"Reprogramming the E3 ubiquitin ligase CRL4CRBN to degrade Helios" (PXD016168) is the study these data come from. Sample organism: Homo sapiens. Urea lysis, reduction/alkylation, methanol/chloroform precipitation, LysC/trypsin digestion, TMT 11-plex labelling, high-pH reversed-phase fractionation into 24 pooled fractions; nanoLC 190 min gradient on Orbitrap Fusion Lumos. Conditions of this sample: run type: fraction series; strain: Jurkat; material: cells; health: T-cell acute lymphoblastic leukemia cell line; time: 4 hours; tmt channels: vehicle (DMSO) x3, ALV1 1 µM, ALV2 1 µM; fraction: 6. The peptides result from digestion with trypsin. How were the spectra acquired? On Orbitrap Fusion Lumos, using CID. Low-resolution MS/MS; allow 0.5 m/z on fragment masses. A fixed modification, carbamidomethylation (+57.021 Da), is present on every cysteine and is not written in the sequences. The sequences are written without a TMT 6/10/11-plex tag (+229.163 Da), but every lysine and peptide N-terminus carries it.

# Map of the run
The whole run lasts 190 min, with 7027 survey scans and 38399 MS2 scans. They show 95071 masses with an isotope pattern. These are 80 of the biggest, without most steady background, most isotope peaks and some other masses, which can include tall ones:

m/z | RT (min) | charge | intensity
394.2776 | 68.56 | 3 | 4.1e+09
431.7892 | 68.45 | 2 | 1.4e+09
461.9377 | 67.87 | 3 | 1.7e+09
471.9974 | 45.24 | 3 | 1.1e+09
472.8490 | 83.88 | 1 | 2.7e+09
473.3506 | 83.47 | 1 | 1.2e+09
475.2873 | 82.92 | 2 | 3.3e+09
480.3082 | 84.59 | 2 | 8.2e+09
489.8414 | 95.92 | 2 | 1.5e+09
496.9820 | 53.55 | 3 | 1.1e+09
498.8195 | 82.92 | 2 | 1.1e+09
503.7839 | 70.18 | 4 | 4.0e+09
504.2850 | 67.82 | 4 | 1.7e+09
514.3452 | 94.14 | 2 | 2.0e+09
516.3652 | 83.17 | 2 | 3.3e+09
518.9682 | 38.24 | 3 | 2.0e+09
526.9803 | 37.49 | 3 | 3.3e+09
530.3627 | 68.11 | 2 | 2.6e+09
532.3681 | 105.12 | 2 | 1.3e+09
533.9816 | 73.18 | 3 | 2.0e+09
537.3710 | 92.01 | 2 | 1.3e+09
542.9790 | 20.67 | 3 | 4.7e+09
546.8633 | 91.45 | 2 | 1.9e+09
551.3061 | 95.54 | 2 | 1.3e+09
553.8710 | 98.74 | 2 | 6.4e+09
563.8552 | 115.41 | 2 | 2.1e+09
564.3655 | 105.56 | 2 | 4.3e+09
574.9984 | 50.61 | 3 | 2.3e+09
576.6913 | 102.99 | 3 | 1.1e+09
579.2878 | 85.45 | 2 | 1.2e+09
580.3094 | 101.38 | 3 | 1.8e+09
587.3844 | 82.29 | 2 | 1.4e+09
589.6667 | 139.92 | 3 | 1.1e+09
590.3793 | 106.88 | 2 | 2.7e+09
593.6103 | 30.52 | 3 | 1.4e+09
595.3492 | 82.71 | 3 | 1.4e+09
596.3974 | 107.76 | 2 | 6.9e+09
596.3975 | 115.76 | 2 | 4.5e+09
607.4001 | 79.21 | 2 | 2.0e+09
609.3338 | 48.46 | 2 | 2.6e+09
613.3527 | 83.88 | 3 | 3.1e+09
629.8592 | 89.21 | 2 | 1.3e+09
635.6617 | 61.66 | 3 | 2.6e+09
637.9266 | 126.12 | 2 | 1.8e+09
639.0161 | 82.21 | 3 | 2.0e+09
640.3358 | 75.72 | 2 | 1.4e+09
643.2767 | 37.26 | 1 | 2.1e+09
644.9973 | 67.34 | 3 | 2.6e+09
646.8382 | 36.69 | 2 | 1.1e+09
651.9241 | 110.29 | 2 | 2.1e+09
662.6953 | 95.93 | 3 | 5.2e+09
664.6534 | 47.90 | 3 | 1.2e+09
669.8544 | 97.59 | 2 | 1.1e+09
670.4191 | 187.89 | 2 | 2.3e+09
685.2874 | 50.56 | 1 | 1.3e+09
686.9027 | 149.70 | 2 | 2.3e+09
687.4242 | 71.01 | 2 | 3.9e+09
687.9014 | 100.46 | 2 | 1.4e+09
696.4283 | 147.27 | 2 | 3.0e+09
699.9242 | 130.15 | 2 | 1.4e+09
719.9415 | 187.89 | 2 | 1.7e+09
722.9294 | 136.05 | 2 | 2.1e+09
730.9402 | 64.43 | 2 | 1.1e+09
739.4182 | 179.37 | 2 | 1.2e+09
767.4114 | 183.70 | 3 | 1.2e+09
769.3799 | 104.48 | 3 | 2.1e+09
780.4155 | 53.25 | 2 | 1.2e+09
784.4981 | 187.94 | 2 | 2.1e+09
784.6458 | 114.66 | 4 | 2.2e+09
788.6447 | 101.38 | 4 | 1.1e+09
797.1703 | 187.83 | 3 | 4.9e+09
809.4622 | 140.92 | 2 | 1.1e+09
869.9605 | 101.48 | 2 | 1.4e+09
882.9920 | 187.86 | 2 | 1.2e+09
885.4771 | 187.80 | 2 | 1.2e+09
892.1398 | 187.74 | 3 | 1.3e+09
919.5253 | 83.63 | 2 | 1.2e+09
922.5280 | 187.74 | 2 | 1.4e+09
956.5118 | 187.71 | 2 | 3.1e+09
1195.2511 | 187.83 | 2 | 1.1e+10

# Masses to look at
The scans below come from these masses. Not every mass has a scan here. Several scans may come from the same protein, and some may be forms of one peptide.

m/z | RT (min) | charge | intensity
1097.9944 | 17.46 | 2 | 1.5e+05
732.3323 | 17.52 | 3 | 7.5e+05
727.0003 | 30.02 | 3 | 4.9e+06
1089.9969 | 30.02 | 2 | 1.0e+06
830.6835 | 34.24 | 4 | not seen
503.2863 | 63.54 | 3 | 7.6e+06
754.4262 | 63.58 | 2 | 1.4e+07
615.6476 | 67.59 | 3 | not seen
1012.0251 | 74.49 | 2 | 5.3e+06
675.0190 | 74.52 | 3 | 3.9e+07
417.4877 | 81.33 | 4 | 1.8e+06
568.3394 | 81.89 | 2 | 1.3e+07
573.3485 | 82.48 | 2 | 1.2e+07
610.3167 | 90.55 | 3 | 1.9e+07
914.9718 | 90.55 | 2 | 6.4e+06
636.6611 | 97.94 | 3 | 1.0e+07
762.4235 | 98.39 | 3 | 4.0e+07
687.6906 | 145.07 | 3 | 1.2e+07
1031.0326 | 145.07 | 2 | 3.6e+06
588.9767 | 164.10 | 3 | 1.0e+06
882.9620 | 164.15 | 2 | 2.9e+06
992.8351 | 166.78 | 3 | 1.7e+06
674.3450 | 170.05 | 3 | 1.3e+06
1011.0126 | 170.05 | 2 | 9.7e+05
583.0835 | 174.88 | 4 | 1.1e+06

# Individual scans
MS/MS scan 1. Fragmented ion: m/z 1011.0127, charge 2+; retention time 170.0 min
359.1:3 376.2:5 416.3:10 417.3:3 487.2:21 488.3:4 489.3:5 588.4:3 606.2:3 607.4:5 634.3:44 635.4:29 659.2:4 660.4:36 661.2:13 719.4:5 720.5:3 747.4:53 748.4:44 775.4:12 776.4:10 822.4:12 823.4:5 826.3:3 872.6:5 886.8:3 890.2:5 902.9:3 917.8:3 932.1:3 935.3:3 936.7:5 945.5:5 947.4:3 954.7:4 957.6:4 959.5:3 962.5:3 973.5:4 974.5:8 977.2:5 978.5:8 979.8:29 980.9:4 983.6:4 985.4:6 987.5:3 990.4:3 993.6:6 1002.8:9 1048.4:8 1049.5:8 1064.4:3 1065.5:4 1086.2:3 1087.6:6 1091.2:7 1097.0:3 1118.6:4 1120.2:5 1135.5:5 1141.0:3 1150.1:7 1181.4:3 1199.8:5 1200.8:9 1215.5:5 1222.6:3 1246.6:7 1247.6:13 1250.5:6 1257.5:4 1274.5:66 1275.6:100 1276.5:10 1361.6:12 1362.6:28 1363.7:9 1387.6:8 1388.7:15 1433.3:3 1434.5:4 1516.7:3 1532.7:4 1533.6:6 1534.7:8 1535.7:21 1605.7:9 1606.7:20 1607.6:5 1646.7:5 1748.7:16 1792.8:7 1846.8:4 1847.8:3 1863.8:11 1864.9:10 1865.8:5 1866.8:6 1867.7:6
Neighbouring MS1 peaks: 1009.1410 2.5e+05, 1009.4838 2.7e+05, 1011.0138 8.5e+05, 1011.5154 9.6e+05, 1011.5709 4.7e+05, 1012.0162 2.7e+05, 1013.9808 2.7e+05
Candidate: WAFIPEASDDSGLEVR (very high)
Protein: Protein DOP1A (DOP1A, Q5JWR5)
Fragment annotation: y6 = 660.4 | y7 = 775.4 | y9++ = 489.3 | y10 = 1048.4 | y12 = 1274.5 | y13 = 1387.6 | y14 = 1534.7 | y15 = 1605.7 | b1 = 416.3 | b2 = 487.2 | b3 = 634.3 | b4 = 747.4 | b6 = 973.5 | b9 = 1246.6 | b10 = 1361.6 | b15 = 1846.8 | y12-NH3 = 1257.5 | y14-H2O = 1516.7 | a3 = 606.2 | a4 = 719.4 | a6 = 945.5 | b1 M+1 = 417.3 | b2 M+1 = 488.3 | y6 M+1 = 661.2 | b15 M+1 = 1847.8

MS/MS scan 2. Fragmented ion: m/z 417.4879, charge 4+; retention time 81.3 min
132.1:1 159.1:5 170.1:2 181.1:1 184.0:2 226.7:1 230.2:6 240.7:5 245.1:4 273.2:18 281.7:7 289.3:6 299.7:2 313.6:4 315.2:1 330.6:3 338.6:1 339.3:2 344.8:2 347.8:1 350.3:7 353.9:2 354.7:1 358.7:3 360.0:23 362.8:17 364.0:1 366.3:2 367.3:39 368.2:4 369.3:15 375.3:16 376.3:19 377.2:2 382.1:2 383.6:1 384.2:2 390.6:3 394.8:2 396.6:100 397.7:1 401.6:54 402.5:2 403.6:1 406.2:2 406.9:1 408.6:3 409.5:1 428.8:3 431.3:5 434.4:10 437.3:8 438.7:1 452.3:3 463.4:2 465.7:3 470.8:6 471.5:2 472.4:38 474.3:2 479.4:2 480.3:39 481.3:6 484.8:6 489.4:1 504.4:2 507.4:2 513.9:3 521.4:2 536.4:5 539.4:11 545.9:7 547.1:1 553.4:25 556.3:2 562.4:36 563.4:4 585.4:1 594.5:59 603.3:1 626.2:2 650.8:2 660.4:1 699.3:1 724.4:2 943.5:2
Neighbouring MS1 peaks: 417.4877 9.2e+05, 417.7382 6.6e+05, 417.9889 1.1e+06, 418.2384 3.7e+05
Candidate: HLPM[Oxidation]PFHWK (very high)
Protein: Signal transducer and activator of transcription 6 (STAT6, P42226)
Fragment annotation: y1 = 376.3 | y2 = 562.4 | y5++ = 472.4 | y6++ = 545.9 | y7++ = 594.5 | y7+++ = 396.6 | y8+++ = 434.4 | b1 = 367.3 | b2 = 480.3 | b4 = 724.4 | b4++ = 362.8 | b6++ = 484.8 | b7++ = 553.4 | b7+++ = 369.3 | a1 = 339.3 | a2 = 452.3 | Imm-W = 159.1 | b1 M+1 = 368.2 | y1 M+1 = 377.2 | b2 M+1 = 481.3 | y2 M+1 = 563.4

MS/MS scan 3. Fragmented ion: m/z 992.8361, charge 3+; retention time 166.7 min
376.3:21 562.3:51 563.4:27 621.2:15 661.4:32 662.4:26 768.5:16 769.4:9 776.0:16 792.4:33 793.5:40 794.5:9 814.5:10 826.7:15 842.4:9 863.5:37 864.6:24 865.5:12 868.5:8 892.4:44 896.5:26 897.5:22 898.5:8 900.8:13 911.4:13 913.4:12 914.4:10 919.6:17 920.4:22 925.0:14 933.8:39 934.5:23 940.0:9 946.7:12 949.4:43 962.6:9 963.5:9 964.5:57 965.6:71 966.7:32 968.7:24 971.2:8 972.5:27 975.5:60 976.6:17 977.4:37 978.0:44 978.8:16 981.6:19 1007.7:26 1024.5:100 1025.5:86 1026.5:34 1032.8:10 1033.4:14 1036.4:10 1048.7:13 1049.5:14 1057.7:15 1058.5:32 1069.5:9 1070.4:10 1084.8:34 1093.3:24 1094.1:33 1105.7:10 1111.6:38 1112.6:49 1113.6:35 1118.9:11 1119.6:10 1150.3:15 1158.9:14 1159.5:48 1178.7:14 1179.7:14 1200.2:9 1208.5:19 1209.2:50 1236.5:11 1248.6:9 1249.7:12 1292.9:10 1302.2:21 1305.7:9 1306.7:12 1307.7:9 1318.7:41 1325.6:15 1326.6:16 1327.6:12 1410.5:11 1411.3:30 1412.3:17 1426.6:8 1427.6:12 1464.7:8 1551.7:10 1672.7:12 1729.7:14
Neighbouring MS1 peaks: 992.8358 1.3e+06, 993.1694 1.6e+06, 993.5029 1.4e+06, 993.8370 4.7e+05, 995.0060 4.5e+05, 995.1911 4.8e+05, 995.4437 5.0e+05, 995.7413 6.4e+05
Candidate: NYNFQQPGFTSGTGHFTAMVWK (very high)
Protein: Golgi-associated plant pathogenesis-related protein 1 (GLIPR2, Q9H4G4)
Fragment annotation: y1 = 376.3 | y2 = 562.3 | y3 = 661.4 | y4 = 792.4 | y5 = 863.5 | y6 = 964.5 | y7 = 1111.6 | y8 = 1248.6 | y9 = 1305.7 | y12++ = 776.0 | y13++ = 826.7 | y16++ = 977.4 | y19++ = 1178.7 | b4 = 768.5 | b5 = 896.5 | b6 = 1024.5 | b9 = 1325.6 | b10 = 1426.6 | b15++ = 933.8 | b17++ = 1057.7 | b18++ = 1093.3 | b20++ = 1208.5 | b17-H2O++ = 1048.7 | b4 M+1 = 769.4 | y5 M+1 = 864.6 | b9 M+1 = 1326.6

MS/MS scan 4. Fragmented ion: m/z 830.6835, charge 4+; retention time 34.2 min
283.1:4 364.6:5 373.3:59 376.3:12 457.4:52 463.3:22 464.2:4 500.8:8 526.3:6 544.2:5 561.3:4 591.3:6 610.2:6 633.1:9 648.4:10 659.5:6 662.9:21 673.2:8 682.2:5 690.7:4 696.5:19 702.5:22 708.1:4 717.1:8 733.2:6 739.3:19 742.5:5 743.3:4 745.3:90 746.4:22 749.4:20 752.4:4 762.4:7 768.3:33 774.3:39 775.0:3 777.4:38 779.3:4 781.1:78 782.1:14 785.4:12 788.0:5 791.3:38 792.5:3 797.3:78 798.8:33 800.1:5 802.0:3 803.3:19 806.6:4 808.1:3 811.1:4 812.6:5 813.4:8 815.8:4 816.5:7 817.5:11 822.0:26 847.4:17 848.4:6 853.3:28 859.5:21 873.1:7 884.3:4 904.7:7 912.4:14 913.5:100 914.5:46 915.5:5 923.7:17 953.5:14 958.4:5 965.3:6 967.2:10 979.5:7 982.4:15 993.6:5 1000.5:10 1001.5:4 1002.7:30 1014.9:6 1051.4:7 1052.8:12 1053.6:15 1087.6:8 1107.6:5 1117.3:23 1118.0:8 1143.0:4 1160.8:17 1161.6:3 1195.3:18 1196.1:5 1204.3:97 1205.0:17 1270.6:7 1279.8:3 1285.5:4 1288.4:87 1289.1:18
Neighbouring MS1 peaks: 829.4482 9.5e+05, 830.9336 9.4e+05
Candidate: TEIKEEEDQPSTSATQSSPAPGQSK (very high)
Protein: Histone acetyltransferase p300 (EP300, Q09472)
Fragment annotation: y1 = 376.3 | y2 = 463.3 | y3 = 591.3 | y4 = 648.4 | y5 = 745.3 | y5++ = 373.3 | y6 = 816.5 | y7 = 913.5 | y7++ = 457.4 | y8 = 1000.5 | y9 = 1087.6 | b8++ = 717.1 | b9++ = 781.1 | b12++ = 923.7 | b13++ = 967.2 | b14++ = 1002.7 | b15++ = 1052.8 | b16++ = 1117.3 | b17++ = 1160.8 | b18++ = 1204.3 | b20++ = 1288.4 | b4-H2O = 912.4 | b18-H2O++ or y21++ = 1195.3 | y2 M+1 = 464.2 | y5 M+1 = 746.4 | y7 M+1 = 914.5 | y8 M+1 = 1001.5

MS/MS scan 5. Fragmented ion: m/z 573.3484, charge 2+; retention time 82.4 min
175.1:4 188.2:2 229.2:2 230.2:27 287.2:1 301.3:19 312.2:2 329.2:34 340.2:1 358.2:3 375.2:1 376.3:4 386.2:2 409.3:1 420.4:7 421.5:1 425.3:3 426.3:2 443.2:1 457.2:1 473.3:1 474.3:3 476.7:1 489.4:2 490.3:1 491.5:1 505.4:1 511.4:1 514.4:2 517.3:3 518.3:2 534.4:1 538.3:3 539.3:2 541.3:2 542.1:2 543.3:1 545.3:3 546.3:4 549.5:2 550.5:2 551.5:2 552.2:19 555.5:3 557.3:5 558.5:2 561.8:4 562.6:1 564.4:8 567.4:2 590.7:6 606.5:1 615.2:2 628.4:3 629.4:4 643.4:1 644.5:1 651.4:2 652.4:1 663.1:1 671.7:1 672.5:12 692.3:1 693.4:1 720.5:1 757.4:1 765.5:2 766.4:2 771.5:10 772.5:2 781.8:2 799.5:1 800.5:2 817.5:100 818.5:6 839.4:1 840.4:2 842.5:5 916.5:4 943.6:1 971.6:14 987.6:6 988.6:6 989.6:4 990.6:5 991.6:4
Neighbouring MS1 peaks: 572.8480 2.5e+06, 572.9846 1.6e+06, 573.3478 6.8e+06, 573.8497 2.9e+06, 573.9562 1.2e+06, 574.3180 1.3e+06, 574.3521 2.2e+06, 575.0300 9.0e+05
Candidate: VPFVVAER (very high)
Protein: Signal transducer and activator of transcription 6 (STAT6, P42226)
Fragment annotation: y1 = 175.1 | y4 = 474.3 | y7 = 817.5 | b1 = 329.2 | b4 = 672.5 | b5 = 771.5 | b6 = 842.5 | b7 = 971.6 | y3-NH3 = 358.2 | a1 = 301.3 | a3 = 545.3 | precursor-H2O++ = 564.4 | b5 M+1 = 772.5 | y7 M+1 = 818.5

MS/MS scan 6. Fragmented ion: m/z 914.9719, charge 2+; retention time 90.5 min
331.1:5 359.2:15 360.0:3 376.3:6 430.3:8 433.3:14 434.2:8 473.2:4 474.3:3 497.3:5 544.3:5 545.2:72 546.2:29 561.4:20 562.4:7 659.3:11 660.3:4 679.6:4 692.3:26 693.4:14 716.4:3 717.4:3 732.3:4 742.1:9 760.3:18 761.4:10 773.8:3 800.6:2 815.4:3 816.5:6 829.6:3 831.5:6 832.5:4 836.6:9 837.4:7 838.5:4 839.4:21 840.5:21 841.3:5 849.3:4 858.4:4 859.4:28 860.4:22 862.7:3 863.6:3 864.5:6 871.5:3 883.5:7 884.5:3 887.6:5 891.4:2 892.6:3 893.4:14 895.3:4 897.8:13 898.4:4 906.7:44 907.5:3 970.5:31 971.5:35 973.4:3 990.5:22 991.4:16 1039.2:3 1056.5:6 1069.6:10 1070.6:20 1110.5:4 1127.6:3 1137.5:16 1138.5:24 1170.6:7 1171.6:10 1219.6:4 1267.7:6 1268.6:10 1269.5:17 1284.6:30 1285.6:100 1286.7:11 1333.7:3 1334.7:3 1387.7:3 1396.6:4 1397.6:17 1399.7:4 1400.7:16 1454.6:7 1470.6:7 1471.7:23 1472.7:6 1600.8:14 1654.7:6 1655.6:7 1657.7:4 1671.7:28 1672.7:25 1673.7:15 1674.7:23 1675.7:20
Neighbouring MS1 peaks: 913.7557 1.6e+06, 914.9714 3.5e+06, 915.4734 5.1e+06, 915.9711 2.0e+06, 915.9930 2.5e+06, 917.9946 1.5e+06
Candidate: EADNTVMFMQGK (very high)
Protein: Inhibitor of nuclear factor kappa-B kinase subunit alpha (CHUK, O15111)
Fragment annotation: y1 = 376.3 | y2 = 433.3 | y3 = 561.4 | y4 = 692.3 | y5 = 839.4 | y6 = 970.5 | y7 = 1069.6 | y8 = 1170.6 | y9 = 1284.6 | y10 = 1399.7 | y11 = 1470.6 | b1 = 359.2 | b2 = 430.3 | b3 = 545.2 | b4 = 659.3 | b5 = 760.3 | b6 = 859.4 | b7 = 990.5 | b8 = 1137.5 | b9 = 1268.6 | b10 = 1396.6 | y3-NH3 = 544.3 | b7-NH3 = 973.4 | a1 = 331.1 | a5 = 732.3 | b1 M+1 = 360.0 | b3 M+1 = 546.2 | y3 M+1 = 562.4 | b4 M+1 = 660.3 | y4 M+1 = 693.4 | b5 M+1 = 761.4 | b7 M+1 = 991.4

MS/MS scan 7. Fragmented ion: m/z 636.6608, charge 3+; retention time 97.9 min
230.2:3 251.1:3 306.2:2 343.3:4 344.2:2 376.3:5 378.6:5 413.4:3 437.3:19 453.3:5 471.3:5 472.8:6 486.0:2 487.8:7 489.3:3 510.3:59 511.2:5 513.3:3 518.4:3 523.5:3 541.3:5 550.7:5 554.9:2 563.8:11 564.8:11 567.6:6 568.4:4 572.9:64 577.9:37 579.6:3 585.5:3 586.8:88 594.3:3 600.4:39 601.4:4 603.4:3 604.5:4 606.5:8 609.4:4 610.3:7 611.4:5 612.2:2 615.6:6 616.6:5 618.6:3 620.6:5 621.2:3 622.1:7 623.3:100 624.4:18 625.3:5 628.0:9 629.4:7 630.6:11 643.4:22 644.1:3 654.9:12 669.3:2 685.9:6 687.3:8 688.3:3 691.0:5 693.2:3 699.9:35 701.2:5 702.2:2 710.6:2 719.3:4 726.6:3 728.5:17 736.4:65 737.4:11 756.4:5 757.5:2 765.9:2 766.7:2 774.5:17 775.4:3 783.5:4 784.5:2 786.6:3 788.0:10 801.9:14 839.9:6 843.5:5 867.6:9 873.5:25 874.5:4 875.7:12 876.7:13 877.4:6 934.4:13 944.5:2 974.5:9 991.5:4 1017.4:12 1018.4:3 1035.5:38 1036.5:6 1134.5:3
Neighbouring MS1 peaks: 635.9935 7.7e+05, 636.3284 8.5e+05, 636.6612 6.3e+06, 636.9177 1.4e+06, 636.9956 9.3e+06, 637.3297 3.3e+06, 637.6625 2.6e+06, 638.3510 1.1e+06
Candidate: LQESSCTHLLGFMR (very high)
Protein: RAD50-interacting protein 1 (RINT1, Q6NUQ1)
Fragment annotation: y2 = 306.2 | y3 = 453.3 | y4 = 510.3 | y5 = 623.3 | y6 = 736.4 | y7 = 873.5 | y7++ = 437.3 | y8 = 974.5 | y8++ = 487.8 | y9 = 1134.5 | y11++ = 654.9 | b1 = 343.3 | b2 = 471.3 | b3 = 600.4 | b4 = 687.3 | b5 = 774.5 | b6 = 934.4 | b7 = 1035.5 | b8++ = 586.8 | b9++ = 643.4 | b10++ = 699.9 | b11++ = 728.5 | b12++ = 801.9 | b13++ = 867.6 | b4-H2O = 669.3 | b5-H2O = 756.4 | b7-H2O = 1017.4 | b8-H2O++ = 577.9 | precursor-H2O+++ = 630.6 | y4 M+1 = 511.2 | b3 M+1 = 601.4 | y5 M+1 = 624.4 | b4 M+1 = 688.3 | y6 M+1 = 737.4 | b5 M+1 = 775.4 | y7 M+1 = 874.5 | b7-H2O M+1 = 1018.4 | b7 M+1 = 1036.5

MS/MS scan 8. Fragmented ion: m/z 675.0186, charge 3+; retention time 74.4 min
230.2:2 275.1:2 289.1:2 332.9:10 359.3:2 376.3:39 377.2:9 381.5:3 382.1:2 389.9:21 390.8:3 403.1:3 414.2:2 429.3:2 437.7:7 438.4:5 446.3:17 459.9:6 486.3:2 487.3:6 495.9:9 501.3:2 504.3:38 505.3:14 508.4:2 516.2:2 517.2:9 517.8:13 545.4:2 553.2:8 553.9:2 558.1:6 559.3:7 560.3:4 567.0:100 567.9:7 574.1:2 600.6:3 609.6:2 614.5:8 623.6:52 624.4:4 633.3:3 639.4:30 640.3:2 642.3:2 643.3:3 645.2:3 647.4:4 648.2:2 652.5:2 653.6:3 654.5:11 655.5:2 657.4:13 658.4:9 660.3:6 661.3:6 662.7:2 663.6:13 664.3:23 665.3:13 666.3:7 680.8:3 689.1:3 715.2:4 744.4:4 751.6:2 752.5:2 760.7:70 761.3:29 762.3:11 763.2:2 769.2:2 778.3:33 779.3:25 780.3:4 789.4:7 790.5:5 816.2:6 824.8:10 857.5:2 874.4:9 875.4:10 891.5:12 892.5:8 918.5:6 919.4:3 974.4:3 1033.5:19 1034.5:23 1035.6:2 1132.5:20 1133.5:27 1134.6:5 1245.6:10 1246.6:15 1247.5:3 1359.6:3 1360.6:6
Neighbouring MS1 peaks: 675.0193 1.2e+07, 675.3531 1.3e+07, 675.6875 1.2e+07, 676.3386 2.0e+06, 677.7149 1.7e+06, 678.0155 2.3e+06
Candidate: ESLTEEDVLNCQK (very high)
Protein: Integrator complex subunit 13 (INTS13, Q9NVM9)
Fragment annotation: y1 = 376.3 | y2 = 504.3 | y3 = 664.3 | y3++ = 332.9 | y4 = 778.3 | y4++ = 389.9 | y5 = 891.5 | y6++ = 495.9 | y7++ = 553.2 | b3 = 559.3 | b4 = 660.3 | b6 = 918.5 | b7 = 1033.5 | b7++ = 517.2 | b8 = 1132.5 | b8++ = 567.0 | b9 = 1245.6 | b9++ = 623.6 | b10 = 1359.6 | b11++ = 760.7 | y2-H2O = 486.3 | y4-NH3 = 761.3 | y5-NH3 = 874.4 | b9-H2O++ = 614.5 | y5++ or b2 = 446.3 | y1 M+1 = 377.2 | y2 M+1 = 505.3 | y4-NH3 M+1 = 762.3 | y5 M+1 = 892.5 | b6 M+1 = 919.4

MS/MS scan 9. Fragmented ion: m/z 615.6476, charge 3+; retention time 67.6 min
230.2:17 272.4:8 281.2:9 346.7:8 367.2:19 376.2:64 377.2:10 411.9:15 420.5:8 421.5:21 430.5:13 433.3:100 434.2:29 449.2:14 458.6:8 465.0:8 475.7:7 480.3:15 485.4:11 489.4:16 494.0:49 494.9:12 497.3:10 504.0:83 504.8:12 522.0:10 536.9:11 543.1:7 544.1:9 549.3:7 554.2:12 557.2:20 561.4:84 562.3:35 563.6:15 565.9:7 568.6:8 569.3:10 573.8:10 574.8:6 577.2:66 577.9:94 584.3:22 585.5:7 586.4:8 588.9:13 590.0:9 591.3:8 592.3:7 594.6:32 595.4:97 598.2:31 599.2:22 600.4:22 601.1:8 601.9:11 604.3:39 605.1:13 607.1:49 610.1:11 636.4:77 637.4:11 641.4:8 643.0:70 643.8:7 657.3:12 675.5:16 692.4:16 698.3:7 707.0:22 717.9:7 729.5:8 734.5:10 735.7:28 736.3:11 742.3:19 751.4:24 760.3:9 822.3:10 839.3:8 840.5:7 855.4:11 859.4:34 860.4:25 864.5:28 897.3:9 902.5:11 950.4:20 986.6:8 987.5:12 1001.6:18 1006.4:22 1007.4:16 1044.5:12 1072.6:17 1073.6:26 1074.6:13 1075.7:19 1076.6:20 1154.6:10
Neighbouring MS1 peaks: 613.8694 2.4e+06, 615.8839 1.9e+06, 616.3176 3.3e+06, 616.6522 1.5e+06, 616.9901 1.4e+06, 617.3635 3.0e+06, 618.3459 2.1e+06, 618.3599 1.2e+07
Relative to scan 6, this peptide measures about 15.99 Da heavier. Shared peaks include that scan's b5, b6, y1, y2, y3, y4 and y5. Shifted by that mass: that scan's b7 to 1006.4, y6 to 986.6.
Candidate: EADNTVM[Oxidation]FMQGK (very high)
Protein: Inhibitor of nuclear factor kappa-B kinase subunit alpha (CHUK, O15111)
Fragment annotation: y1 = 376.2 | y2 = 433.3 | y3 = 561.4 | y4 = 692.4 | y4++ = 346.7 | y5 = 839.3 | y5++ = 420.5 | y6 = 986.6 | y6++ = 494.0 | b5 = 760.3 | b6 = 859.4 | b6++ = 430.5 | b7 = 1006.4 | b7++ = 504.0 | b8++ = 577.2 | b9++ = 643.0 | b10++ = 707.0 | b5-H2O = 742.3 | y1 M+1 = 377.2 | y2 M+1 = 434.2 | y3 M+1 = 562.3 | b7 M+1 = 1007.4

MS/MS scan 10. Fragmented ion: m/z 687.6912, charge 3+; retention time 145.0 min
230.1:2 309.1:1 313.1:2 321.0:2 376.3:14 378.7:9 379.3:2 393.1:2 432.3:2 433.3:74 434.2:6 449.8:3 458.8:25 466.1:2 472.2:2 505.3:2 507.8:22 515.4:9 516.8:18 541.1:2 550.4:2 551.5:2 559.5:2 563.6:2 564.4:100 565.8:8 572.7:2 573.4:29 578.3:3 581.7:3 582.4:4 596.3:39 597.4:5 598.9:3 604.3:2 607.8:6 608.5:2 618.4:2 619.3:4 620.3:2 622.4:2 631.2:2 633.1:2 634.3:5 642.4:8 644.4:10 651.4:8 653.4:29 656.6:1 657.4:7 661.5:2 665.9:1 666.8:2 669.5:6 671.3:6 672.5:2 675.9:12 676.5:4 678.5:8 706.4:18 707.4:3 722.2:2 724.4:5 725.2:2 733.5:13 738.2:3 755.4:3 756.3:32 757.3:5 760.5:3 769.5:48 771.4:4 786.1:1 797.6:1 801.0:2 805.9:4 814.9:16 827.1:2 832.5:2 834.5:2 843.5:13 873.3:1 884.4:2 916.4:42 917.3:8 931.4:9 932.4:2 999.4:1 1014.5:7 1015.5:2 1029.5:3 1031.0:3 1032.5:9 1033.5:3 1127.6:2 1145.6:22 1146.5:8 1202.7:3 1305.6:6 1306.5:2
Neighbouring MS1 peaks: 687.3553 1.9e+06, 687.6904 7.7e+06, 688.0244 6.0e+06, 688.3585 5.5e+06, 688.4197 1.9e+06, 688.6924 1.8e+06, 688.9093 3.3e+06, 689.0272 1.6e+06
Candidate: LEFSPQTLCCYGK (very high)
Protein: Histone acetyltransferase p300 (EP300, Q09472)
Fragment annotation: y1 = 376.3 | y2 = 433.3 | y3 = 596.3 | y4 = 756.3 | y4++ = 378.7 | y5 = 916.4 | y5++ = 458.8 | y6 = 1029.5 | y6++ = 515.4 | y7++ = 565.8 | y9++ = 678.5 | b2 = 472.2 | b3 = 619.3 | b4 = 706.4 | b6 = 931.4 | b6++ = 466.1 | b7 = 1032.5 | b7++ = 516.8 | b8 = 1145.6 | b8++ = 573.4 | b9 = 1305.6 | b9++ = 653.4 | b10++ = 733.5 | b11++ = 814.9 | b12++ = 843.5 | y3-H2O = 578.3 | b7-H2O = 1014.5 | b7-H2O++ = 507.8 | b8-H2O++ = 564.4 | b9-H2O++ = 644.4 | b10-H2O++ = 724.4 | b11-H2O++ = 805.9 | b12-H2O++ = 834.5 | y2 M+1 = 434.2 | y3 M+1 = 597.4 | b3 M+1 = 620.3 | b4 M+1 = 707.4 | y4 M+1 = 757.3 | y5 M+1 = 917.3 | b6 M+1 = 932.4 | b7 M+1 = 1033.5 | b8 M+1 = 1146.5 | b9 M+1 = 1306.5

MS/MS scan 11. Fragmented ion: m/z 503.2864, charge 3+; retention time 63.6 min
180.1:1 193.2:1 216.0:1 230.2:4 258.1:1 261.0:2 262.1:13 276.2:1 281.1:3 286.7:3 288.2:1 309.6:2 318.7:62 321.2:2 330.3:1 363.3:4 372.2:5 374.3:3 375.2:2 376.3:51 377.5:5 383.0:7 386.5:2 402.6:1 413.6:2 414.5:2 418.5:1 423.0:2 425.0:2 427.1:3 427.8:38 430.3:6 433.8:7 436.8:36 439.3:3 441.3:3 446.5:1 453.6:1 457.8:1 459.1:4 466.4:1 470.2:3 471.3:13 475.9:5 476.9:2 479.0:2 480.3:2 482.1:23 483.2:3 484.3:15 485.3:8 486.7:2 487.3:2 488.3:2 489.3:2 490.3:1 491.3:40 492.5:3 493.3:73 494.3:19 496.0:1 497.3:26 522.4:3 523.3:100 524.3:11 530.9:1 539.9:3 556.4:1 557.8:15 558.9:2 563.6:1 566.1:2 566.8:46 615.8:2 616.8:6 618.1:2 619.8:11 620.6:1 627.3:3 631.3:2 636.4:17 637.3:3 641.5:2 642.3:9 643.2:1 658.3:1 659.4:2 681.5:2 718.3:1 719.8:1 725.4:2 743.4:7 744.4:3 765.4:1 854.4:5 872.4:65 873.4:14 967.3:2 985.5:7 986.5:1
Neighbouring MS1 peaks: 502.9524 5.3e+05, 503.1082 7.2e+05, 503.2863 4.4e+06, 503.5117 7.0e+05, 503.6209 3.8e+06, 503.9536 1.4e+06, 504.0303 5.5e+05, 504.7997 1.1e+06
Candidate: SLPDTELM[Oxidation]K (very high)
Protein: Proliferation marker protein Ki-67 (MKI67, P46013)
Fragment annotation: y1 = 376.3 | y2 = 523.3 | y2++ = 262.1 | y3 = 636.4 | y3++ = 318.7 | y5++ = 433.8 | y6++ = 491.3 | y7++ = 539.9 | b2 = 430.3 | b4 = 642.3 | b5 = 743.4 | b5++ = 372.2 | b6 = 872.4 | b6++ = 436.8 | b7 = 985.5 | b7++ = 493.3 | b8++ = 566.8 | b6-H2O = 854.4 | b6-H2O++ = 427.8 | b7-H2O++ = 484.3 | b8-H2O++ = 557.8 | precursor-H2O+++ = 497.3 | y2 M+1 = 524.3 | y3 M+1 = 637.3 | b4 M+1 = 643.2 | b5 M+1 = 744.4 | b6 M+1 = 873.4 | b7 M+1 = 986.5

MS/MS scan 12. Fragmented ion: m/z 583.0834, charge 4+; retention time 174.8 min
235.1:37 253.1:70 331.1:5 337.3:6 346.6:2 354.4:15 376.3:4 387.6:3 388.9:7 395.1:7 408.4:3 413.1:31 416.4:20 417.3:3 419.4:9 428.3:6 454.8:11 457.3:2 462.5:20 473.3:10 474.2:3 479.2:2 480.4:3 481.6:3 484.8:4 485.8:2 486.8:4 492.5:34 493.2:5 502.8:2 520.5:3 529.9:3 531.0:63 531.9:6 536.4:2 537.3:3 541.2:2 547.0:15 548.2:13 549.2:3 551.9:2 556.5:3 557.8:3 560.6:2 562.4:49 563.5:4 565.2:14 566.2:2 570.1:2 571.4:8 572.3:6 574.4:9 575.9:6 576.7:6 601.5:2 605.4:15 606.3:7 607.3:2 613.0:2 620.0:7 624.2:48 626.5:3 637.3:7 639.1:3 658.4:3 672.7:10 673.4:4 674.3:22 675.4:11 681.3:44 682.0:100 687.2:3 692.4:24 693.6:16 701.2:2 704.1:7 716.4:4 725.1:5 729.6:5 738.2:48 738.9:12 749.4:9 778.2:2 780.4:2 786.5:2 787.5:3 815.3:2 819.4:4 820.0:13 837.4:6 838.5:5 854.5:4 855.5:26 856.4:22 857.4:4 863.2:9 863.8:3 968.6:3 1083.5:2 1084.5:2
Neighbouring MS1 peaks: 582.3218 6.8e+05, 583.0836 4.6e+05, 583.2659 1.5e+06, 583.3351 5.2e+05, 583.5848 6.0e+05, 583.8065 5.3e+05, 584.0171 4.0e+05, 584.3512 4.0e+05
Candidate: VYISYLDSVHFFRPK (very high)
Protein: Histone acetyltransferase p300 (EP300, Q09472)
Fragment annotation: y1 = 376.3 | y2 = 473.3 | y5++ = 462.5 | y6++ = 531.0 | y8++ = 624.2 | y8+++ = 416.4 | y9++ = 681.3 | y9+++ = 454.8 | y10++ = 738.2 | y11+++ = 547.0 | y12++ = 863.2 | b3 = 605.4 | b4 = 692.4 | b5 = 855.5 | b7 = 1083.5 | b4-H2O = 674.3 | b2 or y10+++ = 492.5 | b3 M+1 = 606.3 | b4-H2O M+1 = 675.4

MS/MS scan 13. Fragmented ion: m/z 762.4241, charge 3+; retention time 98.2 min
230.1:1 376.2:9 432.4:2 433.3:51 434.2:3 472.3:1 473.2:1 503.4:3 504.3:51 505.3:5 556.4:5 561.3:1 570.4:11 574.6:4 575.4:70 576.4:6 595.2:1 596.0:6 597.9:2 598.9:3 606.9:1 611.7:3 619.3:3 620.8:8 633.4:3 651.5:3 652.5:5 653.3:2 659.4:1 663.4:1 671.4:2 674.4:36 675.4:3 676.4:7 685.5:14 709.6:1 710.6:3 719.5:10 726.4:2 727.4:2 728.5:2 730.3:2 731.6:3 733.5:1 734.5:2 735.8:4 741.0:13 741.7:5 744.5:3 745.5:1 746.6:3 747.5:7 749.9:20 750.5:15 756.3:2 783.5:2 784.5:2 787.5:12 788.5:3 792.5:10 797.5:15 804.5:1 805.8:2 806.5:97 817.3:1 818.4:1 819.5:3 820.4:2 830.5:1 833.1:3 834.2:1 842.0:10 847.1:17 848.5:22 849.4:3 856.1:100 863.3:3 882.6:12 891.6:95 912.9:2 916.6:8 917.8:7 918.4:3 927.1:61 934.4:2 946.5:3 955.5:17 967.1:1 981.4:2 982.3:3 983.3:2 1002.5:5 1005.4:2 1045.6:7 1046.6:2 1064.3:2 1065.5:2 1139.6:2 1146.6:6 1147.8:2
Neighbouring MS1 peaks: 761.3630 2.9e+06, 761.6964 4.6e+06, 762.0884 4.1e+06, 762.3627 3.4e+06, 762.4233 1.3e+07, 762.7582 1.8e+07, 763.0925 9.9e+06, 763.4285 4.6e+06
Candidate: ELFQTPGHTEELVAAGK (very high)
Protein: Proliferation marker protein Ki-67 (MKI67, P46013)
Fragment annotation: y1 = 376.2 | y2 = 433.3 | y3 = 504.3 | y4 = 575.4 | y5 = 674.4 | y6 = 787.5 | y7 = 916.6 | y8 = 1045.6 | y9 = 1146.6 | b3 = 619.3 | b4 = 747.5 | b5 = 848.5 | b7 = 1002.5 | b8 = 1139.6 | b8++ = 570.4 | b9++ = 620.8 | b10++ = 685.5 | b11++ = 749.9 | b12++ = 806.5 | b13++ = 856.1 | b14++ = 891.6 | b15++ = 927.1 | b11-H2O++ = 741.0 | b12-H2O++ = 797.5 | b13-H2O++ = 847.1 | b14-H2O++ = 882.6 | y12++ or a4 = 719.5 | y2 M+1 = 434.2 | y3 M+1 = 505.3 | y4 M+1 = 576.4 | y5 M+1 = 675.4 | y6 M+1 = 788.5 | b5 M+1 = 849.4 | y8 M+1 = 1046.6 | y9 M+1 = 1147.8

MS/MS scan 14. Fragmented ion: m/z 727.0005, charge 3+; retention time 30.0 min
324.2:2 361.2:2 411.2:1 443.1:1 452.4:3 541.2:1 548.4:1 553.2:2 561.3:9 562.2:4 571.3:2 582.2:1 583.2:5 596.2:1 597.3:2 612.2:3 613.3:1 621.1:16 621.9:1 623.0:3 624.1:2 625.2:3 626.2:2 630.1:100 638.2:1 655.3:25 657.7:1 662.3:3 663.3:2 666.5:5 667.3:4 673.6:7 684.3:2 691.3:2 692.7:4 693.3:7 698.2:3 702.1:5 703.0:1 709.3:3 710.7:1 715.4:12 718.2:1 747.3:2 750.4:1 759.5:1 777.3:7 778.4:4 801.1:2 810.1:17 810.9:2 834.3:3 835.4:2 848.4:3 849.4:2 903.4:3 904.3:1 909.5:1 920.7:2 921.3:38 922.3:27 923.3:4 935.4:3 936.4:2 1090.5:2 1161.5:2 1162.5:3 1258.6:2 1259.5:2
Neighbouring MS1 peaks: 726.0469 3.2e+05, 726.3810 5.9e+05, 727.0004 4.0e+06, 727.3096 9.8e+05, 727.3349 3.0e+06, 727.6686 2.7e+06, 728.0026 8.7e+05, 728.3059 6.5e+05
Candidate: MPCESSPPESADTPTSTR (very high)
Protein: Proliferation marker protein Ki-67 (MKI67, P46013)
Fragment annotation: y5 = 561.3 | y6 = 662.3 | y7 = 777.3 | y8 = 848.4 | y9 = 935.4 | y11 = 1161.5 | y12 = 1258.6 | y12++ = 630.1 | b5 = 834.3 | b6 = 921.3 | b10++ = 666.5 | b13++ = 810.1 | b6-H2O = 903.4 | y12-H2O++ or y12-NH3++ = 621.1 | y5 M+1 = 562.2 | y7 M+1 = 778.4 | b5 M+1 = 835.4 | b6-H2O M+1 = 904.3 | b6 M+1 = 922.3

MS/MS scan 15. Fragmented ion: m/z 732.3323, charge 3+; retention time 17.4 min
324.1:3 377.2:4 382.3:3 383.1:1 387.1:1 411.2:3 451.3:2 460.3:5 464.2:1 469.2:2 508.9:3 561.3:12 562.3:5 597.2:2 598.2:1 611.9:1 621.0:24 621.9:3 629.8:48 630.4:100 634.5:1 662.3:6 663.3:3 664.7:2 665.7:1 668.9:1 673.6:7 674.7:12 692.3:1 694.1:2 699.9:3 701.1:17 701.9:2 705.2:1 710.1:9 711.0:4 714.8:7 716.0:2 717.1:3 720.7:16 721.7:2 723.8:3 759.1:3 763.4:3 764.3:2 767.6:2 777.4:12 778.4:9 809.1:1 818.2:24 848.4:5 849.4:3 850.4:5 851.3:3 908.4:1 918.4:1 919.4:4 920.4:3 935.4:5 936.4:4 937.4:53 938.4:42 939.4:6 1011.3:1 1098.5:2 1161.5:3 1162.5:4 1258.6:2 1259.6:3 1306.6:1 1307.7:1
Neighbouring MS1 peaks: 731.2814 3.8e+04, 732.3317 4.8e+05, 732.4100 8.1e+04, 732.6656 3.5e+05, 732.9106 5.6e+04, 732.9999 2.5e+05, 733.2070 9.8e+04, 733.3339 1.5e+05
Against scan 14, the neutral mass is about 16.00 Da heavier. The peaks in common include scan 14's y5, y6, y7, y8, y9, y11, y12 and y12++. Shifted by that mass, divided by the ion's charge: that scan's b5 to 850.4, b6 to 937.4, b10++ to 674.7, b13++ to 818.2.
Candidate: M[Oxidation]PCESSPPESADTPTSTR (very high)
Protein: Proliferation marker protein Ki-67 (MKI67, P46013)
Fragment annotation: y5 = 561.3 | y6 = 662.3 | y7 = 777.4 | y8 = 848.4 | y9 = 935.4 | y11 = 1161.5 | y12 = 1258.6 | y12++ = 629.8 | b1 = 377.2 | b4 = 763.4 | b5 = 850.4 | b6 = 937.4 | b10++ = 674.7 | b11++ = 710.1 | b13++ = 818.2 | y12-H2O++ = 621.0 | b6-H2O = 919.4 | b11-H2O++ = 701.1 | y5 M+1 = 562.3 | y6 M+1 = 663.3 | y8 M+1 = 849.4 | b5 M+1 = 851.3 | b6-H2O M+1 = 920.4

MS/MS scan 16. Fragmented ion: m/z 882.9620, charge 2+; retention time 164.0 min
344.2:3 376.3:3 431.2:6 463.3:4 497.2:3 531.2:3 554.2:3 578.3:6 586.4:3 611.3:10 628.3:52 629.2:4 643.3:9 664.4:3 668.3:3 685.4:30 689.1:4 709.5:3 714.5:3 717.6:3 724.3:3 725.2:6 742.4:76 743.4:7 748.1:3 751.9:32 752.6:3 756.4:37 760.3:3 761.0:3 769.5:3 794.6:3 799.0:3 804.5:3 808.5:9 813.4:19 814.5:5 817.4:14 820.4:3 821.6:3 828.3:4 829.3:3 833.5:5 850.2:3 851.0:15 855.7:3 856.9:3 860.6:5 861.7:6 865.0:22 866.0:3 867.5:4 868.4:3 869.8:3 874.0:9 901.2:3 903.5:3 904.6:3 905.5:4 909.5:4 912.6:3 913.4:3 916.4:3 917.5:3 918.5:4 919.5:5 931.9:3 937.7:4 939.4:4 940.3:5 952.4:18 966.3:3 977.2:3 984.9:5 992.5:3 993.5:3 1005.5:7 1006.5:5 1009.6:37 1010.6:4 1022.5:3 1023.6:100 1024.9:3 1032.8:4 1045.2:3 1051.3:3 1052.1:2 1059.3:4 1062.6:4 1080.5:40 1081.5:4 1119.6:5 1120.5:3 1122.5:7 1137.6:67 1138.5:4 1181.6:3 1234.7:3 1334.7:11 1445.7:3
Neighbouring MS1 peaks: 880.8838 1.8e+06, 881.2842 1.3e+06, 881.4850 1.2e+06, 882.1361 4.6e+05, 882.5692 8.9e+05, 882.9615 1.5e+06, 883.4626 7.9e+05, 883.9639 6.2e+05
Candidate: NSPDLGPIGGPPNGML (very high)
Protein: Isoform 3 of Pumilio homolog 2 (PUM2, Q8TB72-3) (or a close relative)
Fragment annotation: y5 = 531.2 | y6 = 628.3 | y7 = 685.4 | y8 = 742.4 | y10 = 952.4 | y11 = 1009.6 | y12 = 1122.5 | y14 = 1334.7 | b1 = 344.2 | b2 = 431.2 | b4 = 643.3 | b5 = 756.4 | b6 = 813.4 | b8 = 1023.6 | b9 = 1080.5 | b10 = 1137.6 | b11 = 1234.7 | b13 = 1445.7 | y6-NH3 = 611.3 | y7-NH3 = 668.3 | y11-NH3 = 992.5 | b8-H2O = 1005.5 | b9-H2O = 1062.6 | b10-H2O = 1119.6 | precursor-H2O++ = 874.0 | y6 M+1 = 629.2 | y8 M+1 = 743.4 | b6 M+1 = 814.5 | y11 M+1 = 1010.6 | b9 M+1 = 1081.5 | b10 M+1 = 1138.5

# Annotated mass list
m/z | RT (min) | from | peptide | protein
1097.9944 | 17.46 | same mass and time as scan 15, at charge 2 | M[Oxidation]PCESSPPESADTPTSTR | MKI67
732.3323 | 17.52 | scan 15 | M[Oxidation]PCESSPPESADTPTSTR | MKI67
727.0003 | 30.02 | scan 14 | MPCESSPPESADTPTSTR | MKI67
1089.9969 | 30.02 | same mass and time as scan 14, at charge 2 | MPCESSPPESADTPTSTR | MKI67
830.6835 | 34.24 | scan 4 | TEIKEEEDQPSTSATQSSPAPGQSK | EP300
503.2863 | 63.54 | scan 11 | SLPDTELM[Oxidation]K | MKI67
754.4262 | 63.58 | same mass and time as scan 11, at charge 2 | SLPDTELM[Oxidation]K | MKI67
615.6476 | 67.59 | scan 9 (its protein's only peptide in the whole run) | EADNTVM[Oxidation]FMQGK | CHUK (rests on one peptide)
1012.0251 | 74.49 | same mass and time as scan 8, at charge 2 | ESLTEEDVLNCQK | INTS13
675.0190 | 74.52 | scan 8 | ESLTEEDVLNCQK | INTS13
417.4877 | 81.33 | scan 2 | HLPM[Oxidation]PFHWK | STAT6
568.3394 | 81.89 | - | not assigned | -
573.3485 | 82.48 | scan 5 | VPFVVAER | STAT6
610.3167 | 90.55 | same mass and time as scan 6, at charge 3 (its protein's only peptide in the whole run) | EADNTVMFMQGK | CHUK (rests on one peptide)
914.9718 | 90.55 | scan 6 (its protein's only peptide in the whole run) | EADNTVMFMQGK | CHUK (rests on one peptide)
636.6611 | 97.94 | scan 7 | LQESSCTHLLGFMR | RINT1
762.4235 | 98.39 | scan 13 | ELFQTPGHTEELVAAGK | MKI67
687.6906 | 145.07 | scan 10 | LEFSPQTLCCYGK | EP300
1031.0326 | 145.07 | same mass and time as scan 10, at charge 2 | LEFSPQTLCCYGK | EP300
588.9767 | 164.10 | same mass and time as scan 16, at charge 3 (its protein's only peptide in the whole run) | NSPDLGPIGGPPNGML | PUM2 (or a close relative) (rests on one peptide)
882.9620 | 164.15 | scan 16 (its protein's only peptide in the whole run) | NSPDLGPIGGPPNGML | PUM2 (or a close relative) (rests on one peptide)
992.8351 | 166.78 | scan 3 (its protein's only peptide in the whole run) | NYNFQQPGFTSGTGHFTAMVWK | GLIPR2 (rests on one peptide)
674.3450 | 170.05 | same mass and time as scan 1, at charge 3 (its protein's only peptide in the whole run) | WAFIPEASDDSGLEVR | DOP1A (rests on one peptide)
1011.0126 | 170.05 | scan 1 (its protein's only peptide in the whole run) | WAFIPEASDDSGLEVR | DOP1A (rests on one peptide)
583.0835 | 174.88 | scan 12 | VYISYLDSVHFFRPK | EP300

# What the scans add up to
- Scans 2 and 5: 2 peptides of Signal transducer and activator of transcription 6 (STAT6, P42226). These scans cover residues 116-124 and 438-445 of its 847 residues.
- Scans 4, 10 and 12: 3 peptides of Histone acetyltransferase p300 (EP300, Q09472). These scans cover residues 1021-1045, 1168-1180 and 1393-1407 of its 2414 residues.
- Scans 11, 13, 14 and 15: 3 peptides of Proliferation marker protein Ki-67 (MKI67, P46013). These scans cover residues 969-977, 1229-1245 and 1371-1388 of its 3256 residues.